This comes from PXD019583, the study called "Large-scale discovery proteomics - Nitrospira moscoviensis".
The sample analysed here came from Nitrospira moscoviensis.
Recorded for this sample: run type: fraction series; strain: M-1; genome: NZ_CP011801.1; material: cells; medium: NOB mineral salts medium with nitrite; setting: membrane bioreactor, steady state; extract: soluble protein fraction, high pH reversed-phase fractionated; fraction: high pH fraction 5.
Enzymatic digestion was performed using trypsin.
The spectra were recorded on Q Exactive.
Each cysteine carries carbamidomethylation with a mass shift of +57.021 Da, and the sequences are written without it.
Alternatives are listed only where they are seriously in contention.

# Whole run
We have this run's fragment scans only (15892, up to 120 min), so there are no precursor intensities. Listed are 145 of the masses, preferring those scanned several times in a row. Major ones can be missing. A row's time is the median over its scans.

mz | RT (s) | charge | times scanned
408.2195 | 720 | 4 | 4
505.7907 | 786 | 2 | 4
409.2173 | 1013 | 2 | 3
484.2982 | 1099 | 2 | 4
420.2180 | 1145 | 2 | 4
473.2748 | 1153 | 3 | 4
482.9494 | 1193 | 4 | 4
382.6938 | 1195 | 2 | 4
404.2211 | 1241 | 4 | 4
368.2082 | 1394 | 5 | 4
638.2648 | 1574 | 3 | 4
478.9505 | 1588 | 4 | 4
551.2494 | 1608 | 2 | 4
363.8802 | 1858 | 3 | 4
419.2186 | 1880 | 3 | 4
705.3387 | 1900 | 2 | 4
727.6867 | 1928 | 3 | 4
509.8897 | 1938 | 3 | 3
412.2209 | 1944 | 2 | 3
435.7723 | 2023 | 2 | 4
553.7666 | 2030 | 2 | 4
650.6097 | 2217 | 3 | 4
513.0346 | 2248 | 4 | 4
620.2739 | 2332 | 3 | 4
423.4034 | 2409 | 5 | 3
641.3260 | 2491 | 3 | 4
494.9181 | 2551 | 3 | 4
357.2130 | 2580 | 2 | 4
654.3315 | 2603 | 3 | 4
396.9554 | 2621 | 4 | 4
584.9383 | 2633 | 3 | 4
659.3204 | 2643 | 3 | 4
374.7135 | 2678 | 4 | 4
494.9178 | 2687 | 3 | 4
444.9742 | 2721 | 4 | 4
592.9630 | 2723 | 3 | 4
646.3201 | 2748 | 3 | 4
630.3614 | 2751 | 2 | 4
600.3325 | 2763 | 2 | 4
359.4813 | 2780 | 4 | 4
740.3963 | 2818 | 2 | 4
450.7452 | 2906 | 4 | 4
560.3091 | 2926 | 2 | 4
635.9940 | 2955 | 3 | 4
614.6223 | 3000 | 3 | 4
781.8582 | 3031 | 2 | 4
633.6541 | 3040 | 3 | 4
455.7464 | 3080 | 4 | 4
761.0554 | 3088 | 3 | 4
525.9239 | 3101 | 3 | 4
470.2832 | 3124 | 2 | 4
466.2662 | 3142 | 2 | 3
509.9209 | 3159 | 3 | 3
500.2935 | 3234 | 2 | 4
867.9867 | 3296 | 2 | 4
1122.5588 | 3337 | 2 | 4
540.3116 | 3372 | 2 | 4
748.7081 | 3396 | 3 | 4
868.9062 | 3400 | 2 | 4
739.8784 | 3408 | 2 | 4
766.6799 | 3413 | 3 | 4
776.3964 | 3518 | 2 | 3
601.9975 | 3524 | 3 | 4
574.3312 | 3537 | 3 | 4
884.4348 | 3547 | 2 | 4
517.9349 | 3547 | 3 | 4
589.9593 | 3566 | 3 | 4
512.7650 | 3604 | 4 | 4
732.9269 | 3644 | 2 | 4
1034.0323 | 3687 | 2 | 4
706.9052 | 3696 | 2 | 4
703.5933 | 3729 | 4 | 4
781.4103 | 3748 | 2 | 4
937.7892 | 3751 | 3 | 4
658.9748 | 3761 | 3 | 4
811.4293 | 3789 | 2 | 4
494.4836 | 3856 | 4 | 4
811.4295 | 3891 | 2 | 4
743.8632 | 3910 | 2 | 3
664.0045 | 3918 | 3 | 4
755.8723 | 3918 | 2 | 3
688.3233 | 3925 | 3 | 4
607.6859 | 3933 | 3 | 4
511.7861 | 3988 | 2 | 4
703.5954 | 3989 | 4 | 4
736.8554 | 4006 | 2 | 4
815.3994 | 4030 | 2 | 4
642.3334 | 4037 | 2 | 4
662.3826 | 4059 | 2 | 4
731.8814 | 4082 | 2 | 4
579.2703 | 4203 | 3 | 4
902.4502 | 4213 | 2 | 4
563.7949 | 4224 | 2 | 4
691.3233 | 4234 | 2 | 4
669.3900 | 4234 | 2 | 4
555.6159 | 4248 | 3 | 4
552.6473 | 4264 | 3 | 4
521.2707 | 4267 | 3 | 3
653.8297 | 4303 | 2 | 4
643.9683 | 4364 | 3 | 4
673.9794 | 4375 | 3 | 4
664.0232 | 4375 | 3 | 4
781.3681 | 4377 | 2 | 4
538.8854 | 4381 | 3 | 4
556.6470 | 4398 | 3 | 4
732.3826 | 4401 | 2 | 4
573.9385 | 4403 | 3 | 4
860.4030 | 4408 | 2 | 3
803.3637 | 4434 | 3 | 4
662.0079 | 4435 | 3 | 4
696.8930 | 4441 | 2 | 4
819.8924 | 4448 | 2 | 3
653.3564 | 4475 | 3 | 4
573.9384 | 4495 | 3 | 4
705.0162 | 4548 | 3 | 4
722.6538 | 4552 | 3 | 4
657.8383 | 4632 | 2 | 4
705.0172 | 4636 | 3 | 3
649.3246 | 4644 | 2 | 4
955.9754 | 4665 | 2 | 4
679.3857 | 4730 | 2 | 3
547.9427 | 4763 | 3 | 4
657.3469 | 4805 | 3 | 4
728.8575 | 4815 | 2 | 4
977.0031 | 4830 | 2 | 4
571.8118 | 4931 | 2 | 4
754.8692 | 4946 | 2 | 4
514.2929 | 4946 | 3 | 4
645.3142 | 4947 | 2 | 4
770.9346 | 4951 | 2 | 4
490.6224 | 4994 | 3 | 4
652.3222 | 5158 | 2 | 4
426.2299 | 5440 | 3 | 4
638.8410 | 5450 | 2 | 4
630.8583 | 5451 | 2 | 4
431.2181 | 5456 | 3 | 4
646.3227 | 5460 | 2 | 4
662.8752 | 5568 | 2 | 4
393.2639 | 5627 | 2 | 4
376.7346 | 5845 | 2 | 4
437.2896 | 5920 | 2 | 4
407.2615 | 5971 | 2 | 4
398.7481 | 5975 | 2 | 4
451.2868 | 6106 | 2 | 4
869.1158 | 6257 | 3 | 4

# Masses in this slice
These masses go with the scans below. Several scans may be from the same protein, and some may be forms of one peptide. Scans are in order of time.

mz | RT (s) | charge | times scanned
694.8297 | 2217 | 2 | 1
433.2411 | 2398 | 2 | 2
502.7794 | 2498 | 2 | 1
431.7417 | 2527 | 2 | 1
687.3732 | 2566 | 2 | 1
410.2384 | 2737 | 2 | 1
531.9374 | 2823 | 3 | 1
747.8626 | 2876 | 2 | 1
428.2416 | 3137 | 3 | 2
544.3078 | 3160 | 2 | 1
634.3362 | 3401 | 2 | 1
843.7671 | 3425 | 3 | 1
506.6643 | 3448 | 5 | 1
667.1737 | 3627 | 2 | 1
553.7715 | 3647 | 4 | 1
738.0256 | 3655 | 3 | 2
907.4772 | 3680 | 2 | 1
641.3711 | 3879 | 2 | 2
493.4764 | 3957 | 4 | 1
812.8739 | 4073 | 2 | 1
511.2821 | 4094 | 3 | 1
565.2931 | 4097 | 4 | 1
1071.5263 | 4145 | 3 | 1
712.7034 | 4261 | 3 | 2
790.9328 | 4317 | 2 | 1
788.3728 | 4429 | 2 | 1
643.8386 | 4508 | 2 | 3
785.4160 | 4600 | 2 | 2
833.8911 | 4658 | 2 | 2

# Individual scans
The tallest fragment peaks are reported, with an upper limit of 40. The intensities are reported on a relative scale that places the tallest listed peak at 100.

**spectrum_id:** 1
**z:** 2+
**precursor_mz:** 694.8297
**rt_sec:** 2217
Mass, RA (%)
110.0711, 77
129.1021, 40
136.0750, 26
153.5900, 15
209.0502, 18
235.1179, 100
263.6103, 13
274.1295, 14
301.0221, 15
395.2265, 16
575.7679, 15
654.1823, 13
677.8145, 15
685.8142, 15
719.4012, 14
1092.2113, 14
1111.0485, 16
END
Candidates: {"HPTSGAWQEFTK": "60%"}
From: Pseudouridine synthase (ylyB, A0A0K2G730), if the peptide is right
Assigned peaks: 110.07 [imm(H)], 129.10 [y(1)-H2O], 235.12 [b(2)], 395.23 [y(3)]

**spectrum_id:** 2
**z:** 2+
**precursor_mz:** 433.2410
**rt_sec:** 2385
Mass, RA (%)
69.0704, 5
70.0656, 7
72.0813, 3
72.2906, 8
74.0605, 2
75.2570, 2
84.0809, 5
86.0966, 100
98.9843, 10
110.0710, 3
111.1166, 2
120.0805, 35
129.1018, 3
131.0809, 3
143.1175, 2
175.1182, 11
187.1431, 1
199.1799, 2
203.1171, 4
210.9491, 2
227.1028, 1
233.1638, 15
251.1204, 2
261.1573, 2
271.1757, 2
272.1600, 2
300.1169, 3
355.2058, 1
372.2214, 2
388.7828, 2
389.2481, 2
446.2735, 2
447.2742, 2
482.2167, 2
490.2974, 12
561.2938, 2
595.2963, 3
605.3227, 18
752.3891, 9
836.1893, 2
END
Candidates: {"IFDTTLR": "85%", "LFKDTNK": "10%"}
More than one sequence is compatible with the scan.
From: 2-isopropylmalate synthase (leuA, A0A0K2G8K3)
Assigned peaks (best match): 74.06 [imm(T)], 86.10 [imm(L/I)], 120.08 [imm(F)], 175.12 [y(1)], 233.16 [a(2)], 261.16 [b(2)], 271.18 [y(2)-NH3], 372.22 [y(3)-NH3], 389.25 [y(3)], 490.30 [y(4)], 605.32 [y(5)], 752.39 [y(6)]

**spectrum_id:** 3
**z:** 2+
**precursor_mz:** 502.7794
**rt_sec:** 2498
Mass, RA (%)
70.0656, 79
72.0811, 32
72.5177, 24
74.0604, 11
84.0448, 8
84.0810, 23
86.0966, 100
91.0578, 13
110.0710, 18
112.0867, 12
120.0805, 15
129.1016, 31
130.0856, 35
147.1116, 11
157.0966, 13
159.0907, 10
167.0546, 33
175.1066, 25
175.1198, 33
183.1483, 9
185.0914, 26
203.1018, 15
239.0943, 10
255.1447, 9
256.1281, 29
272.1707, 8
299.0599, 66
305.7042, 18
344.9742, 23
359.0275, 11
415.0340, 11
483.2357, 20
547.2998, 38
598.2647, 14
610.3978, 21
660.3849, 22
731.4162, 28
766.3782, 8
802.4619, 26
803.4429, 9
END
Candidates: {"TTAALGMALR": "99%"}
From: corrinoid adenosyltransferase (cobO, A0A0K2GCC1)
Assigned peaks: 74.06 [a(1)], 86.10 [imm(L/I)], 112.09 [imm(R-NH3)], 175.11 [a(2)], 175.12 [y(1)], 185.09 [b(2)-H2O], 203.10 [b(2)], 256.13 [b(3)-H2O], 547.30 [y(5)], 660.38 [y(6)], 731.42 [y(7)], 802.46 [y(8)]

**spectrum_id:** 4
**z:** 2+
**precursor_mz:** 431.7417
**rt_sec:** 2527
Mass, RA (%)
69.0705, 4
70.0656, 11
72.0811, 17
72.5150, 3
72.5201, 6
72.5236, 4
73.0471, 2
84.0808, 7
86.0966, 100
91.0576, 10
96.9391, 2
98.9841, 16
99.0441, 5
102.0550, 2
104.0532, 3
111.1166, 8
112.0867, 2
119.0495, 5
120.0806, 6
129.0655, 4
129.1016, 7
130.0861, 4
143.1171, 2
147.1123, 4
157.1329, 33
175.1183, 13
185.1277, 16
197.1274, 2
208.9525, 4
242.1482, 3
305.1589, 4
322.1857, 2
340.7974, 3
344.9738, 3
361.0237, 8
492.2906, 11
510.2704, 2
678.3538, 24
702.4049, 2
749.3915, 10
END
Candidates: {"LAGEGLFR": "99%"}
From: Small ribosomal subunit protein bS21 (rpsU, A0A0K2GJ41)
Assigned peaks: 86.10 [imm(L/I)], 102.06 [imm(E)], 112.09 [imm(R-NH3)], 120.08 [imm(F)], 129.07 [int. AG], 157.13 [a(2)], 175.12 [y(1)], 185.13 [b(2)], 242.15 [b(3)], 305.16 [y(2)-NH3], 322.19 [y(2)], 492.29 [y(4)], 678.35 [y(6)], 749.39 [y(7)]

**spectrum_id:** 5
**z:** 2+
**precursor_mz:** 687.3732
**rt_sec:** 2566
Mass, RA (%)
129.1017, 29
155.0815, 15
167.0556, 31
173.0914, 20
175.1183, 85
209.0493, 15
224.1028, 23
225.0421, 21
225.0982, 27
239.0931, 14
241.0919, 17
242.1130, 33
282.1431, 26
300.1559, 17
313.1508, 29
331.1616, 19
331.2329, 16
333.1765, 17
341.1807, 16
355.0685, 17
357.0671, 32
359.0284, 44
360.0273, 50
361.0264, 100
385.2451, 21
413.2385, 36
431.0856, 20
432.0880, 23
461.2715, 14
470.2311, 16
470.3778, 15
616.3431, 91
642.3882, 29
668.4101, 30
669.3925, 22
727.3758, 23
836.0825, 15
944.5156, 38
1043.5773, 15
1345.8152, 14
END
Candidates: {"ATSAVTVQPGMALK": "90%"}
From: PilZ domain-containing protein (NITMOv2_4824, A0A0K2GKP4)
Assigned peaks: 129.10 [y(1)-H2O], 155.08 [b(2)-H2O], 173.09 [b(2)], 242.11 [b(3)-H2O], 313.15 [b(4)-H2O], 331.16 [b(4)], 331.23 [y(3)], 616.34 [y(6)], 727.38 [y(7)-NH3], 944.52 [y(9)], 1043.58 [y(10)]

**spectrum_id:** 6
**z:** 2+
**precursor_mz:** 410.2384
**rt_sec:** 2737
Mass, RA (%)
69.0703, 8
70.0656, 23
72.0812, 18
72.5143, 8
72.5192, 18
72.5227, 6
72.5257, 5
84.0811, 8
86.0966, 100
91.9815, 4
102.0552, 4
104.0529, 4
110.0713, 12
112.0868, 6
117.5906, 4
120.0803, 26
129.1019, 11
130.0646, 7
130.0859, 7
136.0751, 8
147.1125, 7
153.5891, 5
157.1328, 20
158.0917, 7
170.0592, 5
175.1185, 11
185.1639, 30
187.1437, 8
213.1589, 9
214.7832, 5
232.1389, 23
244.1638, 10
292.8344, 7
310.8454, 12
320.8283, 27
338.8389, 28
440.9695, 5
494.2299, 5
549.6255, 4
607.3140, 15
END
Candidates: {"LVIFDGR": "95%"}
From: Phytanoyl-CoA dioxygenase (NITMOv2_1349, A0A0K2GB10)
Assigned peaks: 72.08 [imm(V)], 86.10 [imm(L/I)], 112.09 [imm(R-NH3)], 120.08 [imm(F)], 158.09 [y(1)-NH3], 175.12 [y(1)], 185.16 [a(2)], 213.16 [b(2)], 232.14 [y(2)], 494.23 [y(4)], 607.31 [y(5)]

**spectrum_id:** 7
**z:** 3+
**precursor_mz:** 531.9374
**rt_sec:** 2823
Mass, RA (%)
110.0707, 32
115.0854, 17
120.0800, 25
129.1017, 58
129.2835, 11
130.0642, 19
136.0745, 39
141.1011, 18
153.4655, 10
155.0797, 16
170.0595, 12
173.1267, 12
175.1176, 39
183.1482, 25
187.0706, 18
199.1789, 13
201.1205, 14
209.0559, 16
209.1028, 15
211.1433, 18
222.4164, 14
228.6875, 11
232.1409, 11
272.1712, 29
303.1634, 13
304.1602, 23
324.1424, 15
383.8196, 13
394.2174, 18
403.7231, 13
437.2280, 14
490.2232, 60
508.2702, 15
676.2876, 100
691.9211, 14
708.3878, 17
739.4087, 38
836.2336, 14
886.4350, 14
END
Candidates: {"LWHAVTPLGEGEER": "99%"}
From: Putative 2-oxoglutarate-Fe(II) oxygenase superfamily (NITMOv2_0492, A0A0K2G7K3)
Assigned peaks: 110.07 [imm(H)], 175.12 [y(1)], 183.15 [int. PL-CO], 187.07 [int. GE], 209.10 [int. HA], 211.14 [int. PL], 272.17 [a(2)], 304.16 [y(2)], 324.14 [int. WH], 394.22 [b(7)-H2O^2], 437.23 [b(3)], 490.22 [y(4)], 508.27 [b(4)], 676.29 [y(6)], 708.39 [b(6)], 886.44 [y(8)]

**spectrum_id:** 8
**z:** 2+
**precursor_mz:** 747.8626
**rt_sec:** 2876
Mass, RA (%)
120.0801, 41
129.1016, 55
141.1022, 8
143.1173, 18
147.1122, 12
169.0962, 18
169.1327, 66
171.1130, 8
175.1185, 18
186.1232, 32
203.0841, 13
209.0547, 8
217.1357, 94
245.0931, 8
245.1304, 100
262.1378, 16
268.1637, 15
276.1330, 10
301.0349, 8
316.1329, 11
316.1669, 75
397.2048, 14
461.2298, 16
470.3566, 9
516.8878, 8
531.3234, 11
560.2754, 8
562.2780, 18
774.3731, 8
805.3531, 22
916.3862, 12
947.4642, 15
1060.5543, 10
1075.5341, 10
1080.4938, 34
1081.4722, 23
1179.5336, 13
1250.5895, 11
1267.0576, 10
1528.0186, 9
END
Candidates: {"LMAVFQNETAQDK": "99%"}
From: HEAT repeat domain-containing protein (NITMOv2_0472, A0A0K2G7I7)
Assigned peaks: 120.08 [imm(F)], 129.10 [y(1)-H2O], 143.12 [int. AV-CO], 147.11 [y(1)], 171.11 [int. AV], 203.08 [int. MA], 217.14 [a(2)], 245.13 [b(2)], 262.14 [y(2)], 276.13 [int. FQ], 316.17 [b(3)], 461.23 [y(4)], 562.28 [y(5)], 805.35 [y(7)], 916.39 [y(8)-NH3], 1080.49 [y(9)], 1250.59 [y(11)]

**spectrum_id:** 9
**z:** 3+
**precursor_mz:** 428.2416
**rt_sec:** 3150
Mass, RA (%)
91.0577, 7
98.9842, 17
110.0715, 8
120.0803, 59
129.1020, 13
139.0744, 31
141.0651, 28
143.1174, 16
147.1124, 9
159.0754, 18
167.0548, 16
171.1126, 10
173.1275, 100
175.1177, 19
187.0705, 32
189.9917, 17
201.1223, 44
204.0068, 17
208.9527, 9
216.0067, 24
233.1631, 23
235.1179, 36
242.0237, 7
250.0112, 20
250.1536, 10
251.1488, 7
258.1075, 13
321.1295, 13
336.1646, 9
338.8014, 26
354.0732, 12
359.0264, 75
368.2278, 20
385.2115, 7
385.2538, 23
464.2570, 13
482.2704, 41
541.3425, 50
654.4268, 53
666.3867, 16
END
Candidates: {"ADAVFLALPHTK": "90%"}
From: N-acetyl-gamma-glutamyl-phosphate reductase (argC, A0A0K2GB54)
Assigned peaks: 110.07 [imm(H)], 120.08 [imm(F)], 129.10 [y(1)-H2O], 147.11 [y(1)], 159.08 [a(2)], 187.07 [b(2)], 258.11 [b(3)], 336.16 [int. PHT], 464.26 [y(4)-H2O], 482.27 [y(4)], 666.39 [y(6)]

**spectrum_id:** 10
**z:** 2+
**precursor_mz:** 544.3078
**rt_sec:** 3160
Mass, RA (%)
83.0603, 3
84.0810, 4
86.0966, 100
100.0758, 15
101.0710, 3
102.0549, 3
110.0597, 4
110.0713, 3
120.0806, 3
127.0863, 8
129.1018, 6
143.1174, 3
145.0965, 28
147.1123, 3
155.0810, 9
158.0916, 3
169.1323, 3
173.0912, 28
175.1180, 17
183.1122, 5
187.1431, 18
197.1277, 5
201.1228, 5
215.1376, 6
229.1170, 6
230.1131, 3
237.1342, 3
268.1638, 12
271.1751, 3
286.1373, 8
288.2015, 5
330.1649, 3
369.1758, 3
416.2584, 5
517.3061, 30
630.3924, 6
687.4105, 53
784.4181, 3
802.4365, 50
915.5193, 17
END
Candidates: {"ATLDGLTQLR": "99%"}
From: Small ribosomal subunit protein uS5 (rpsE, A0A0K2G9K2)
Assigned peaks: 86.10 [imm(L/I)], 101.07 [imm(Q)], 145.10 [a(2)], 155.08 [b(2)-H2O], 158.09 [y(1)-NH3], 173.09 [b(2)], 175.12 [y(1)], 187.14 [int. TL-CO], 197.13 [int. TL-H2O], 201.12 [int. LD-CO], 215.14 [int. TL], 229.12 [int. LD], 230.11 [int. TQ], 268.16 [b(3)-H2O], 271.18 [y(2)-NH3], 286.14 [int. LDG], 288.20 [y(2)], 330.16 [int. TLD], 416.26 [y(3)], 517.31 [y(4)], 630.39 [y(5)], 687.41 [y(6)], 802.44 [y(7)], 915.52 [y(8)]

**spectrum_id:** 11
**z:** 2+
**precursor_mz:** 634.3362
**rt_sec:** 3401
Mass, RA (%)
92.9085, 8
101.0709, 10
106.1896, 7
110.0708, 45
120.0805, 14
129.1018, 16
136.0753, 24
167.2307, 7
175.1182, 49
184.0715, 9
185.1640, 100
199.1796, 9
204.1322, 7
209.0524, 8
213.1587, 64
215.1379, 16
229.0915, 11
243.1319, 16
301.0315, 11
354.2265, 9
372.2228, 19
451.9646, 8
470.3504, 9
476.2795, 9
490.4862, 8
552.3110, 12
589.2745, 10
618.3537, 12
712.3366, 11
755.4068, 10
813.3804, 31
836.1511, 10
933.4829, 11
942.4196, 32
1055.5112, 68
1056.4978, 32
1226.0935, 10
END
Candidates: {"VILETCYLTR": "99%"}
From: Deoxyribose-phosphate aldolase (deoC, A0A0K2GE71)
Assigned peaks: 136.08 [imm(Y)], 175.12 [y(1)], 185.16 [a(2)], 213.16 [b(2)], 215.14 [int. LT], 243.13 [int. LE], 372.22 [y(3)-NH3], 552.31 [y(4)], 712.34 [y(5)], 813.38 [y(6)], 942.42 [y(7)], 1055.51 [y(8)]

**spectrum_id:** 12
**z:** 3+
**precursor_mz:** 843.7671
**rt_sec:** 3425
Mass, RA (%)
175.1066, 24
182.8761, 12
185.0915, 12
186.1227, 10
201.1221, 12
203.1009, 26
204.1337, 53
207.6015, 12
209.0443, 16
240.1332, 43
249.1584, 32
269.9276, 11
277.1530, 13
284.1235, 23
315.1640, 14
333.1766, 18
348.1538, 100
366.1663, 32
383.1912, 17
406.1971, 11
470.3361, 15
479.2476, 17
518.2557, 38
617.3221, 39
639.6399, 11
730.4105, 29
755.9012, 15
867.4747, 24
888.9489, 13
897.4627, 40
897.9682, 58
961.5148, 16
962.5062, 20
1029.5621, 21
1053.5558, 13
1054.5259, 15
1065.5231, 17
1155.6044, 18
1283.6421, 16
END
Candidates: {"TTYLEKPADVKETWHLVNAEGK": "99%"}
From: Large ribosomal subunit protein uL13 (rplM, A0A0K2GC42)
Assigned peaks: 175.11 [a(2)], 185.09 [b(2)-H2O], 186.12 [y(2)-H2O], 203.10 [b(2)], 204.13 [y(2)], 249.16 [int. YL-CO], 277.15 [int. YL], 284.12 [int. PAD], 315.16 [y(3)-H2O], 333.18 [y(3)], 348.15 [b(3)-H2O], 366.17 [b(3)], 383.19 [int. PADV], 406.20 [int. YLE], 479.25 [b(4)], 518.26 [y(5)], 617.32 [y(6)], 730.41 [y(7)], 755.90 [y(13)^2], 867.47 [y(8)], 888.95 [y(16)-NH3^2], 897.46 [y(16)^2], 897.97 [y(16)^2 M+1], 961.51 [y(17)^2], 1053.56 [y(9)], 1054.53 [b(18)-H2O^2], 1155.60 [y(20)-NH3^2], 1283.64 [y(11)]

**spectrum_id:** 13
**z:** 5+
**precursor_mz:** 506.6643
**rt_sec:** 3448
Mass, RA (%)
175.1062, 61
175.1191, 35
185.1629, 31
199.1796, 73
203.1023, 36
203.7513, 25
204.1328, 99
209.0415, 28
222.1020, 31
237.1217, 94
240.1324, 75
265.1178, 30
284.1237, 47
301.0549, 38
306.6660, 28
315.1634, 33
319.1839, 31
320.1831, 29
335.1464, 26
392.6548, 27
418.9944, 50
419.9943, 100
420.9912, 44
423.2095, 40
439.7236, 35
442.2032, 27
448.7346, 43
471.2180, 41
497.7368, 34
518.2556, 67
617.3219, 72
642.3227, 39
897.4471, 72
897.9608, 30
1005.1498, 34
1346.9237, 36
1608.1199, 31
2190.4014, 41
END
Same neutral mass as scan 12, in a different charge state and at about the same time. Recurring here: that scan's b(2), y(2), y(5), y(6) and y(16)^2.
Candidates: {"TTYLEKPADVKETWHLVNAEGK": "90%"}
From: Large ribosomal subunit protein uL13 (rplM, A0A0K2GC42)
Assigned peaks: 175.11 [a(2)], 203.10 [b(2)], 204.13 [y(2)], 284.12 [int. PAD], 315.16 [y(3)-H2O], 518.26 [y(5)], 617.32 [y(6)], 642.32 [y(11)^2], 897.45 [y(16)^2]

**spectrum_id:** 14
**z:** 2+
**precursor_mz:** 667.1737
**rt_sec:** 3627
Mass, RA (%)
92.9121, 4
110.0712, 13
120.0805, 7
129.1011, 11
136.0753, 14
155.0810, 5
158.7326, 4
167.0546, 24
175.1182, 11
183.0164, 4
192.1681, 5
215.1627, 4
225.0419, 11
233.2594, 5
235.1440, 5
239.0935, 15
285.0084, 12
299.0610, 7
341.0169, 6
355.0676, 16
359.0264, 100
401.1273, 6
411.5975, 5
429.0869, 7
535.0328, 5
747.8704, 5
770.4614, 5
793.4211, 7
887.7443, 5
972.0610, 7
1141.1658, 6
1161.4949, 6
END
Candidates: none found

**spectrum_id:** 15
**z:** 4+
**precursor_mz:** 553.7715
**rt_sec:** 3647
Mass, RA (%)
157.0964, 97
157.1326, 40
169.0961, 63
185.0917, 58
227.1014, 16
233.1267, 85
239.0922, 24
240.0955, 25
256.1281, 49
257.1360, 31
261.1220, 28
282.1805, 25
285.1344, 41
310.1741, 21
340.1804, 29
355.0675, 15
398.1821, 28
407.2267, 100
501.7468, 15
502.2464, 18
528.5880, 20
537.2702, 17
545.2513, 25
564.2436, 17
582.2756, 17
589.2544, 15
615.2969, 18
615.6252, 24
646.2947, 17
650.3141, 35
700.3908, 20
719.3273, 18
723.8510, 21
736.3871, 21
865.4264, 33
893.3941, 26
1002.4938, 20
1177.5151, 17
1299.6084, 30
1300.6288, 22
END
Candidates: {"SPALPYHFPEAHESLEPYK": "99%"}
From: N-acetyl-gamma-glutamyl-phosphate reductase (argC, A0A0K2GB54)
Assigned peaks: 157.10 [a(2)], 169.10 [int. PA], 185.09 [b(2)], 227.10 [int. PE], 233.13 [int. PY-CO], 256.13 [b(3)], 261.12 [int. PY], 282.18 [int. PAL], 285.13 [int. HF], 310.17 [y(2)], 398.18 [int. PYH], 407.23 [y(3)], 501.75 [y(8)^2], 502.25 [y(8)^2 M+1], 528.59 [y(13)^3], 537.27 [y(9)^2], 545.25 [int. PYHF], 564.24 [int. PEAHE], 615.30 [y(15)^3], 650.31 [y(11)^2], 723.85 [y(12)^2], 736.39 [y(6)], 865.43 [y(7)], 1002.49 [y(8)], 1299.61 [y(11)]

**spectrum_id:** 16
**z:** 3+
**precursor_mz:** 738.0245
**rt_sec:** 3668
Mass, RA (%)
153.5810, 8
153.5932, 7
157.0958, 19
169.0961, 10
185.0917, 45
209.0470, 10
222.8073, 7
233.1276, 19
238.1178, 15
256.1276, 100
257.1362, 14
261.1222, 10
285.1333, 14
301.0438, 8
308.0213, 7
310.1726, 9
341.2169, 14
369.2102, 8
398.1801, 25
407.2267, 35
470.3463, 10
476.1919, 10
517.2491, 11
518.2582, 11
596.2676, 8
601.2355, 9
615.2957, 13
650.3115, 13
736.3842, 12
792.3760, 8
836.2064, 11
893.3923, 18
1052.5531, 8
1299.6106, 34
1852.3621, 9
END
The same neutral mass as scan 15, in a different charge state and at about the same time. Shared peaks include that scan's b(2), b(3), y(2), y(3), y(6), y(11) and y(11)^2.
Candidates: {"SPALPYHFPEAHESLEPYK": "90%"}
From: N-acetyl-gamma-glutamyl-phosphate reductase (argC, A0A0K2GB54)
Assigned peaks: 157.10 [a(2)], 169.10 [int. PA], 185.09 [b(2)], 233.13 [int. PY-CO], 238.12 [b(3)-H2O], 256.13 [b(3)], 257.14 [int. HF-CO], 261.12 [int. PY], 285.13 [int. HF], 310.17 [y(2)], 341.22 [a(4)], 369.21 [b(4)], 398.18 [int. PYH], 407.23 [y(3)], 518.26 [y(4)-H2O], 650.31 [y(11)^2], 736.38 [y(6)], 792.38 [y(13)^2], 1299.61 [y(11)]

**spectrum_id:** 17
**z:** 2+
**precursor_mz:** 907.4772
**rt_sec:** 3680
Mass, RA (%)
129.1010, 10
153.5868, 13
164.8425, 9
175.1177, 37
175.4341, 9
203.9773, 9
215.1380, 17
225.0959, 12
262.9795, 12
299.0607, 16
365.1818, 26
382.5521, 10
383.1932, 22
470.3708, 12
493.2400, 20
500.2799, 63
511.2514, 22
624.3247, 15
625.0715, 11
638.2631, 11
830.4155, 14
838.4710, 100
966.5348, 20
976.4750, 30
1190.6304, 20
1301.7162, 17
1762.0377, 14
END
Candidates: {"[-17.0265]-QGITQLSHQPAAVPLDR": "90%"}
From: Predicted DNA-binding protein ribbon-helix-helix domain-containing protein (NITMOv2_3054, A0A0K2GES8)
Assigned peaks: 175.12 [y(1)], 215.14 [int. IT], 225.10 [int. SH], 365.18 [b(4)-H2O], 383.19 [b(4)], 493.24 [b(5)-H2O], 500.28 [y(4)], 511.25 [b(5)], 624.32 [b(6)], 830.42 [b(8)-H2O], 838.47 [y(8)], 966.53 [y(9)], 976.48 [b(9)], 1190.63 [y(11)]

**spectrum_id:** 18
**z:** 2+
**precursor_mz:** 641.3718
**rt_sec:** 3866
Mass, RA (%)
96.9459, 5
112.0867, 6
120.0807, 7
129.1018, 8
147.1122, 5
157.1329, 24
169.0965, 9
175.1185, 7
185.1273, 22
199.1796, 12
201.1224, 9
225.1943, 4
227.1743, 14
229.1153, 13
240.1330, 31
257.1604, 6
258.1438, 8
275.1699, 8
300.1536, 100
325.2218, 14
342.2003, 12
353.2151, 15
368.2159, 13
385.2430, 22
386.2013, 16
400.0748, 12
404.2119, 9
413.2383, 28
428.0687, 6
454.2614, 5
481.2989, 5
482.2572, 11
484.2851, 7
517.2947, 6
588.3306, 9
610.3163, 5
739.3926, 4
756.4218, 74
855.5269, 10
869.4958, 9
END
Candidates: {"LADLLPAAIEQK": "99%"}
From: Putative Response regulator, CheY like (Modular protein) (NITMOv2_2469, A0A0K2GE55)
Assigned peaks: 129.10 [y(1)-H2O], 147.11 [y(1)], 157.13 [a(2)], 169.10 [int. PA], 185.13 [b(2)], 199.18 [int. LL-CO], 201.12 [int. DL-CO], 227.17 [int. LL], 229.12 [int. DL], 240.13 [int. PAA], 257.16 [y(2)-H2O], 258.14 [y(2)-NH3], 275.17 [y(2)], 300.15 [b(3)], 342.20 [int. DLL], 353.22 [int. LPAA], 385.24 [a(4)], 386.20 [y(3)-H2O], 404.21 [y(3)], 413.24 [b(4)], 482.26 [int. PAAIE], 517.29 [y(4)], 588.33 [y(5)], 610.32 [int. PAAIEQ], 739.39 [y(7)-NH3], 756.42 [y(7)], 869.50 [y(8)]

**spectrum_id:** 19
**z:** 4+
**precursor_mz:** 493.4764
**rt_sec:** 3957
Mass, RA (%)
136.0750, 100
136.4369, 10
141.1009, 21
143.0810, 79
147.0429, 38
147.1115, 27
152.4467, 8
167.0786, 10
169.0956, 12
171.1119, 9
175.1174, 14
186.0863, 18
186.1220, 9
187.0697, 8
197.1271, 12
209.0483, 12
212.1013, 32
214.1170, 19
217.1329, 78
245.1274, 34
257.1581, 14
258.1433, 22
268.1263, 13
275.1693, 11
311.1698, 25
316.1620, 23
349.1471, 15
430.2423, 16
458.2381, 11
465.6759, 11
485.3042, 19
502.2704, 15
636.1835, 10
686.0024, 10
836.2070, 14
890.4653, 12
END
Candidates: none found

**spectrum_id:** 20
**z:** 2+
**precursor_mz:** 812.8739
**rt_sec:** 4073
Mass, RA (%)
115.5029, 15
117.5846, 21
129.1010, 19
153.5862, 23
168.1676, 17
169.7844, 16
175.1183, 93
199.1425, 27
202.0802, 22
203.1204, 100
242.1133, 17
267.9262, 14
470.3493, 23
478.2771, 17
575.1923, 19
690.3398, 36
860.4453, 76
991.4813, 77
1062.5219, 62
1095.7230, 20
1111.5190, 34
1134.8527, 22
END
Candidates: {"MVSNMAMGITEAVDR": "90%"}
From: Putative 2-oxoglutarate-Fe(II) oxygenase superfamily (NITMOv2_0492, A0A0K2G7K3)
Assigned peaks: 175.12 [y(1)], 202.08 [int. SN], 203.12 [a(2)], 690.34 [y(6)], 860.45 [y(8)], 991.48 [y(9)], 1062.52 [y(10)]

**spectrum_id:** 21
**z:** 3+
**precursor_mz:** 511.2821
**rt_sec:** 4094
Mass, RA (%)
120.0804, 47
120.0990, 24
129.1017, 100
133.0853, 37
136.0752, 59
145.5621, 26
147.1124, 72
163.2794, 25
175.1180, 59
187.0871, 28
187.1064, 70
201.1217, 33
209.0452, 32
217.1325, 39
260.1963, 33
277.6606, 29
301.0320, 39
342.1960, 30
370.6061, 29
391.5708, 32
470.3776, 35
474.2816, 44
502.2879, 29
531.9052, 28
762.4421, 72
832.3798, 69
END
Candidates: {"KPFQSEDLLDVIK": "90%"}
From: Putative Response regulator, CheY like (Modular protein) (NITMOv2_2469, A0A0K2GE55)
Assigned peaks: 120.08 [imm(F)], 129.10 [y(1)-H2O], 147.11 [y(1)], 260.20 [y(2)], 832.38 [b(7)]

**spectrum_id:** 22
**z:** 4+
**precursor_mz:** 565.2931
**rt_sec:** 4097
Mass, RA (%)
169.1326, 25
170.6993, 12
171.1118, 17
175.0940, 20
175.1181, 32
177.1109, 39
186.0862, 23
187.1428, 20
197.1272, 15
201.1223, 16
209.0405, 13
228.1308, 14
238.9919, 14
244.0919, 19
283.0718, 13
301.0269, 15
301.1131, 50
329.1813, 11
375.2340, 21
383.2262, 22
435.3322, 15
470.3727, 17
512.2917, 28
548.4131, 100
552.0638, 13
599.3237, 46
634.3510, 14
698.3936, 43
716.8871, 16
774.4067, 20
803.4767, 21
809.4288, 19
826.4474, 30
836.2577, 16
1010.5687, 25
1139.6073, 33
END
Candidates: {"IGDQINADYKEALQVSHLSR as its M+1 isotope": "99%"}
From: Metanogen output domain-containing protein (NITMOv2_2681, A0A0K2GDR8)
Assigned peaks: 171.11 [b(2)], 175.12 [y(1)], 301.11 [int. GDQ], 329.18 [int. KEA], 375.23 [y(3)], 512.29 [y(4)], 599.32 [y(5)], 634.35 [y(11)^2], 698.39 [y(6)], 809.43 [y(7)-NH3], 826.45 [y(7)], 1010.57 [y(9)], 1139.61 [y(10)]

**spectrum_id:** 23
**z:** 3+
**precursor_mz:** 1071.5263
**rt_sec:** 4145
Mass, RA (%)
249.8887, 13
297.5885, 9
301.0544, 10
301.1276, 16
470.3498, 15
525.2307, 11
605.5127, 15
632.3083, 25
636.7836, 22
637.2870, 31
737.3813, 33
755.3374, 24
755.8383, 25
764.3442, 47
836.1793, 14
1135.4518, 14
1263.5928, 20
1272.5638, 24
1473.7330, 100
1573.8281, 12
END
Candidates: {"HYYITHDDINPTGIVPIGPEQDLTGPHGR": "60%"}
From: S-transferase (yqjG, A0A0K2GH94), if the peptide is right
Assigned peaks: 301.13 [b(2)], 632.31 [y(12)^2], 636.78 [b(10)^2], 637.29 [b(10)^2 M+1], 737.38 [y(14)^2], 755.34 [b(13)-H2O^2], 755.84 [b(13)-NH3^2], 764.34 [b(13)^2], 1263.59 [y(12)], 1272.56 [b(10)], 1473.73 [y(14)]

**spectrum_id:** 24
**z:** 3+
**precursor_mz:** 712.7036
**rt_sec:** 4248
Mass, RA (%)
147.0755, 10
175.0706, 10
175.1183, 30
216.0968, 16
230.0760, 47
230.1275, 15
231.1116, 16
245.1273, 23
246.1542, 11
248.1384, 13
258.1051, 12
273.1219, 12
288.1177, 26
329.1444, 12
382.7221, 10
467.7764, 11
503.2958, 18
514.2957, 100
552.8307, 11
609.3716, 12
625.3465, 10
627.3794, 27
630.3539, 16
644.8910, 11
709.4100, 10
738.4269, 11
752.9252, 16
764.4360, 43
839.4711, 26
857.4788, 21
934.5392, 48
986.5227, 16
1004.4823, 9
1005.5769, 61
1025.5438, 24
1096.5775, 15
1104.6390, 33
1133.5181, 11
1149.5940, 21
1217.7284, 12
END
Candidates: {"SSTNNQSEALVAGLHIPLER": "99%"}
From: Metanogen output domain-containing protein (NITMOv2_2681, A0A0K2GDR8)
Assigned peaks: 147.08 [a(2)], 175.07 [b(2)], 175.12 [y(1)], 216.10 [int. TN], 258.11 [b(3)-H2O], 288.12 [int. SEA], 382.72 [y(6)^2], 467.78 [y(8)^2], 503.30 [y(9)^2], 514.30 [y(4)], 552.83 [y(10)^2], 609.37 [y(11)^2], 627.38 [y(5)], 644.89 [y(12)^2], 709.41 [y(13)^2], 752.93 [y(14)^2], 764.44 [y(6)], 934.54 [y(8)], 1005.58 [y(9)], 1104.64 [y(10)], 1217.73 [y(11)]

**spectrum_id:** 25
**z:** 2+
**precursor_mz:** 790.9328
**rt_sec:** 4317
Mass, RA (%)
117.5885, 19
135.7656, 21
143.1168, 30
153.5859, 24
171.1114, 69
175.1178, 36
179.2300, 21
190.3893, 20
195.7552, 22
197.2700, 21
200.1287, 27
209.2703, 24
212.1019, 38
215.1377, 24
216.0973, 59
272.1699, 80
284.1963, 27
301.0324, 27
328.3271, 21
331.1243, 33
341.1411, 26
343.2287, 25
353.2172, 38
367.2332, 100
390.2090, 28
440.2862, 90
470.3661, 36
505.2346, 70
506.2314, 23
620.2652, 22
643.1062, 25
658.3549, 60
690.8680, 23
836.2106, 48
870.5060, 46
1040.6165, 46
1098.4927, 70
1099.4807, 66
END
Candidates: {"LSPNEGLLVGLSEPR": "90%"}
From: Putative alpha-glucosidase (aglA, A0A0K2GHC2)
Assigned peaks: 175.12 [y(1)], 272.17 [y(2)], 658.35 [y(6)], 690.87 [y(13)^2], 870.51 [y(8)], 1040.62 [y(10)]

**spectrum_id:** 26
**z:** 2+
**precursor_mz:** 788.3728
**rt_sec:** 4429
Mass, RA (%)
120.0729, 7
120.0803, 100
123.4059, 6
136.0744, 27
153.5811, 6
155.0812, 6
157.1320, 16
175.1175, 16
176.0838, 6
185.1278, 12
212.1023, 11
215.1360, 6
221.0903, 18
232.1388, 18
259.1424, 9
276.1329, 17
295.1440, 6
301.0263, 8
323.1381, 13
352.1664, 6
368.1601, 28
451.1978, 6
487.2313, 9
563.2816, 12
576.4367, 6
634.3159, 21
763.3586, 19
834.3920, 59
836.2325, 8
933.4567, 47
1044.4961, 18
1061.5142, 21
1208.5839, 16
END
Candidates: {"YGFFQVAEATTEGR": "99%"}
From: N-acetyltransferase, GNAT family (NITMOv2_0247, A0A0K2G6T5)
Assigned peaks: 120.08 [imm(F)], 136.07 [imm(Y)], 175.12 [y(1)], 221.09 [b(2)], 232.14 [y(2)], 276.13 [int. FQ], 295.14 [int. FF], 352.17 [int. GFF], 368.16 [b(3)], 563.28 [y(5)], 634.32 [y(6)], 763.36 [y(7)], 834.39 [y(8)], 933.46 [y(9)], 1044.50 [y(10)-NH3], 1061.51 [y(10)], 1208.58 [y(11)]

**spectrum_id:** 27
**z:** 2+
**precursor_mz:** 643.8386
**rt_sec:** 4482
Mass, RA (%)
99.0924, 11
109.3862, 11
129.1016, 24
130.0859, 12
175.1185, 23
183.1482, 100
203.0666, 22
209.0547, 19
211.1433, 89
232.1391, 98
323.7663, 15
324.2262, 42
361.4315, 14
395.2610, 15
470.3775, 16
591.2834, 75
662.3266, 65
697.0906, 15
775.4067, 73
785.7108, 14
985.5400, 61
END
Candidates: {"SDVPLLAPFDGR": "99%"}
From: Putative Cation efflux system protein CzcB (NITMOv2_3909, A0A0K2GH59)
Assigned peaks: 175.12 [y(1)], 183.15 [int. PL-CO], 203.07 [b(2)], 211.14 [int. PL], 232.14 [y(2)], 324.23 [int. PLL], 395.26 [int. PLLA], 591.28 [y(5)], 662.33 [y(6)], 775.41 [y(7)], 985.54 [y(9)]

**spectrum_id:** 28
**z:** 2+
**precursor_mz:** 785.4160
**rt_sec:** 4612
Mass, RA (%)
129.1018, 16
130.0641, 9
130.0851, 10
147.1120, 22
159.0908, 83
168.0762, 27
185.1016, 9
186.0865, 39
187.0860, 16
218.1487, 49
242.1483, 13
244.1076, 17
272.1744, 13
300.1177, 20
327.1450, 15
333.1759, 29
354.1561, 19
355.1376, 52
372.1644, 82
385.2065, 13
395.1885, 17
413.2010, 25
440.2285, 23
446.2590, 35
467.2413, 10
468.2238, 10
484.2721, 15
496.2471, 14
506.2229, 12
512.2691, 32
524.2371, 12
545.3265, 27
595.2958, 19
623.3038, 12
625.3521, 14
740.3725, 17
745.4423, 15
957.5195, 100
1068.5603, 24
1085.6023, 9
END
Candidates: {"QGWLQPDSIVIDAK": "99%"}
From: N-acetyl-gamma-glutamyl-phosphate reductase (argC, A0A0K2GB54)
Assigned peaks: 129.10 [y(1)-H2O], 130.09 [y(1)-NH3], 147.11 [y(1)], 159.09 [imm(W)], 168.08 [b(2)-H2O], 186.09 [b(2)], 218.15 [y(2)], 242.15 [int. LQ], 244.11 [int. GW], 300.12 [int. PDS], 333.18 [y(3)], 354.16 [b(3)-H2O], 355.14 [b(3)-NH3], 372.16 [b(3)], 413.20 [int. PDSI], 446.26 [y(4)], 467.24 [b(4)-H2O], 468.22 [b(4)-NH3], 512.27 [int. PDSIV], 545.33 [y(5)], 595.30 [b(5)-H2O], 625.35 [int. PDSIVI], 745.44 [y(7)], 957.52 [y(9)], 1068.56 [y(10)-NH3]

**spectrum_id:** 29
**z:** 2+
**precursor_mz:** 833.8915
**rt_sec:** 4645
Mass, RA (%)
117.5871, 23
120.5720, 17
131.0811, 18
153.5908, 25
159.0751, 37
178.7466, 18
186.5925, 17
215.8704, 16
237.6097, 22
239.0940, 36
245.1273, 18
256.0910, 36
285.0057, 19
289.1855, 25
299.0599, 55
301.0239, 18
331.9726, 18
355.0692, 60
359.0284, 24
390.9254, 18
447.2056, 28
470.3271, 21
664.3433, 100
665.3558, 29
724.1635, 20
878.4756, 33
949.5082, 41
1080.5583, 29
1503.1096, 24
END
Candidates: {"GTDDPTMATLPFMAAK": "90%"}
From: Uncharacterized protein (NITMOv2_3952, A0A0K2GI95)
Assigned peaks: 131.08 [a(2)], 159.08 [b(2)], 256.09 [b(3)-H2O], 289.19 [y(3)], 447.21 [int. PFMA], 664.34 [y(6)], 878.48 [y(8)], 949.51 [y(9)], 1080.56 [y(10)]

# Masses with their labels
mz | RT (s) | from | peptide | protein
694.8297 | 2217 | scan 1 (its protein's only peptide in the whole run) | HPTSGAWQEFTK (uncertain) | ylyB, if the peptide is right (rests on one peptide)
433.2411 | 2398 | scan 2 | IFDTTLR | leuA
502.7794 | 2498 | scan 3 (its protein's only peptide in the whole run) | TTAALGMALR | cobO (rests on one peptide)
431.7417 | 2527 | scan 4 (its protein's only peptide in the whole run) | LAGEGLFR | rpsU (rests on one peptide)
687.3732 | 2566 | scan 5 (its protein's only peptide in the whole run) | ATSAVTVQPGMALK | PilZ domain-containing protein (A0A0K2GKP4) (rests on one peptide)
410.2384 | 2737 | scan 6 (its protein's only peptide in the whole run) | LVIFDGR | Phytanoyl-CoA dioxygenase (A0A0K2GB10) (rests on one peptide)
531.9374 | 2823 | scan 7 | LWHAVTPLGEGEER | Putative 2-oxoglutarate-Fe(II) oxygenase superfamily (A0A0K2G7K3)
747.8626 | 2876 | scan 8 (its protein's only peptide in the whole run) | LMAVFQNETAQDK | HEAT repeat domain-containing protein (A0A0K2G7I7) (rests on one peptide)
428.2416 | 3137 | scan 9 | ADAVFLALPHTK | argC
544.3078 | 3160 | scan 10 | ATLDGLTQLR | rpsE
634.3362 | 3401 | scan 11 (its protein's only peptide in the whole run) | VILETCYLTR | deoC (rests on one peptide)
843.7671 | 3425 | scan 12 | TTYLEKPADVKETWHLVNAEGK | rplM
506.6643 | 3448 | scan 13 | TTYLEKPADVKETWHLVNAEGK | rplM
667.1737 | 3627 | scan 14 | unknown | -
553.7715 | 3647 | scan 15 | SPALPYHFPEAHESLEPYK | argC
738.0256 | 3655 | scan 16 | SPALPYHFPEAHESLEPYK | argC
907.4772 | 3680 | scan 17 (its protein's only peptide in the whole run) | [-17.0265]-QGITQLSHQPAAVPLDR | Predicted DNA-binding protein ribbon-helix-helix domain-containing protein (A0A0K2GES8) (rests on one peptide)
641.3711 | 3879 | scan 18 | LADLLPAAIEQK | Putative Response regulator, CheY like (Modular protein) (A0A0K2GE55)
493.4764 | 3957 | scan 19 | unknown | -
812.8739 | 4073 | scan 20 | MVSNMAMGITEAVDR | Putative 2-oxoglutarate-Fe(II) oxygenase superfamily (A0A0K2G7K3)
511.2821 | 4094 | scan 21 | KPFQSEDLLDVIK | Putative Response regulator, CheY like (Modular protein) (A0A0K2GE55)
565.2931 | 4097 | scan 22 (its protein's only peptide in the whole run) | IGDQINADYKEALQVSHLSR as its M+1 isotope | Metanogen output domain-containing protein (A0A0K2GDR8) (rests on one peptide)
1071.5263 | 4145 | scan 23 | HYYITHDDINPTGIVPIGPEQDLTGPHGR (uncertain) | yqjG, if the peptide is right
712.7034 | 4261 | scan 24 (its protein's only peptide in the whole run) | SSTNNQSEALVAGLHIPLER | Metanogen output domain-containing protein (A0A0K2GDR8) (rests on one peptide)
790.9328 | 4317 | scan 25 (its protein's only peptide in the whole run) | LSPNEGLLVGLSEPR | aglA (rests on one peptide)
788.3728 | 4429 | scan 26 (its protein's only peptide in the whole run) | YGFFQVAEATTEGR | N-acetyltransferase, GNAT family (A0A0K2G6T5) (rests on one peptide)
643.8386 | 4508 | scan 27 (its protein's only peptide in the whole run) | SDVPLLAPFDGR | Putative Cation efflux system protein CzcB (A0A0K2GH59) (rests on one peptide)
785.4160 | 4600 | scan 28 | QGWLQPDSIVIDAK | argC
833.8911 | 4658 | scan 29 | GTDDPTMATLPFMAAK | Uncharacterized protein (A0A0K2GI95)

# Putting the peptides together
- Scans 7 and 20: 2 peptides of Putative 2-oxoglutarate-Fe(II) oxygenase superfamily (NITMOv2_0492, A0A0K2G7K3). These scans cover residues 1-15 and 194-207 of its 252 residues.
- Scans 9, 15, 16 and 28: 3 peptides of N-acetyl-gamma-glutamyl-phosphate reductase (argC, A0A0K2GB54). These scans cover residues 71-82, 167-180 and 189-207 of its 349 residues.
- Scans 18 and 21: 2 peptides of Putative Response regulator, CheY like (Modular protein) (NITMOv2_2469, A0A0K2GE55). These scans cover residues 105-117 and 209-220 of its 382 residues.
- Scans 22 and 24: 2 peptides of Metanogen output domain-containing protein (NITMOv2_2681, A0A0K2GDR8). These scans cover residues 2-21 and 56-75 of its 180 residues.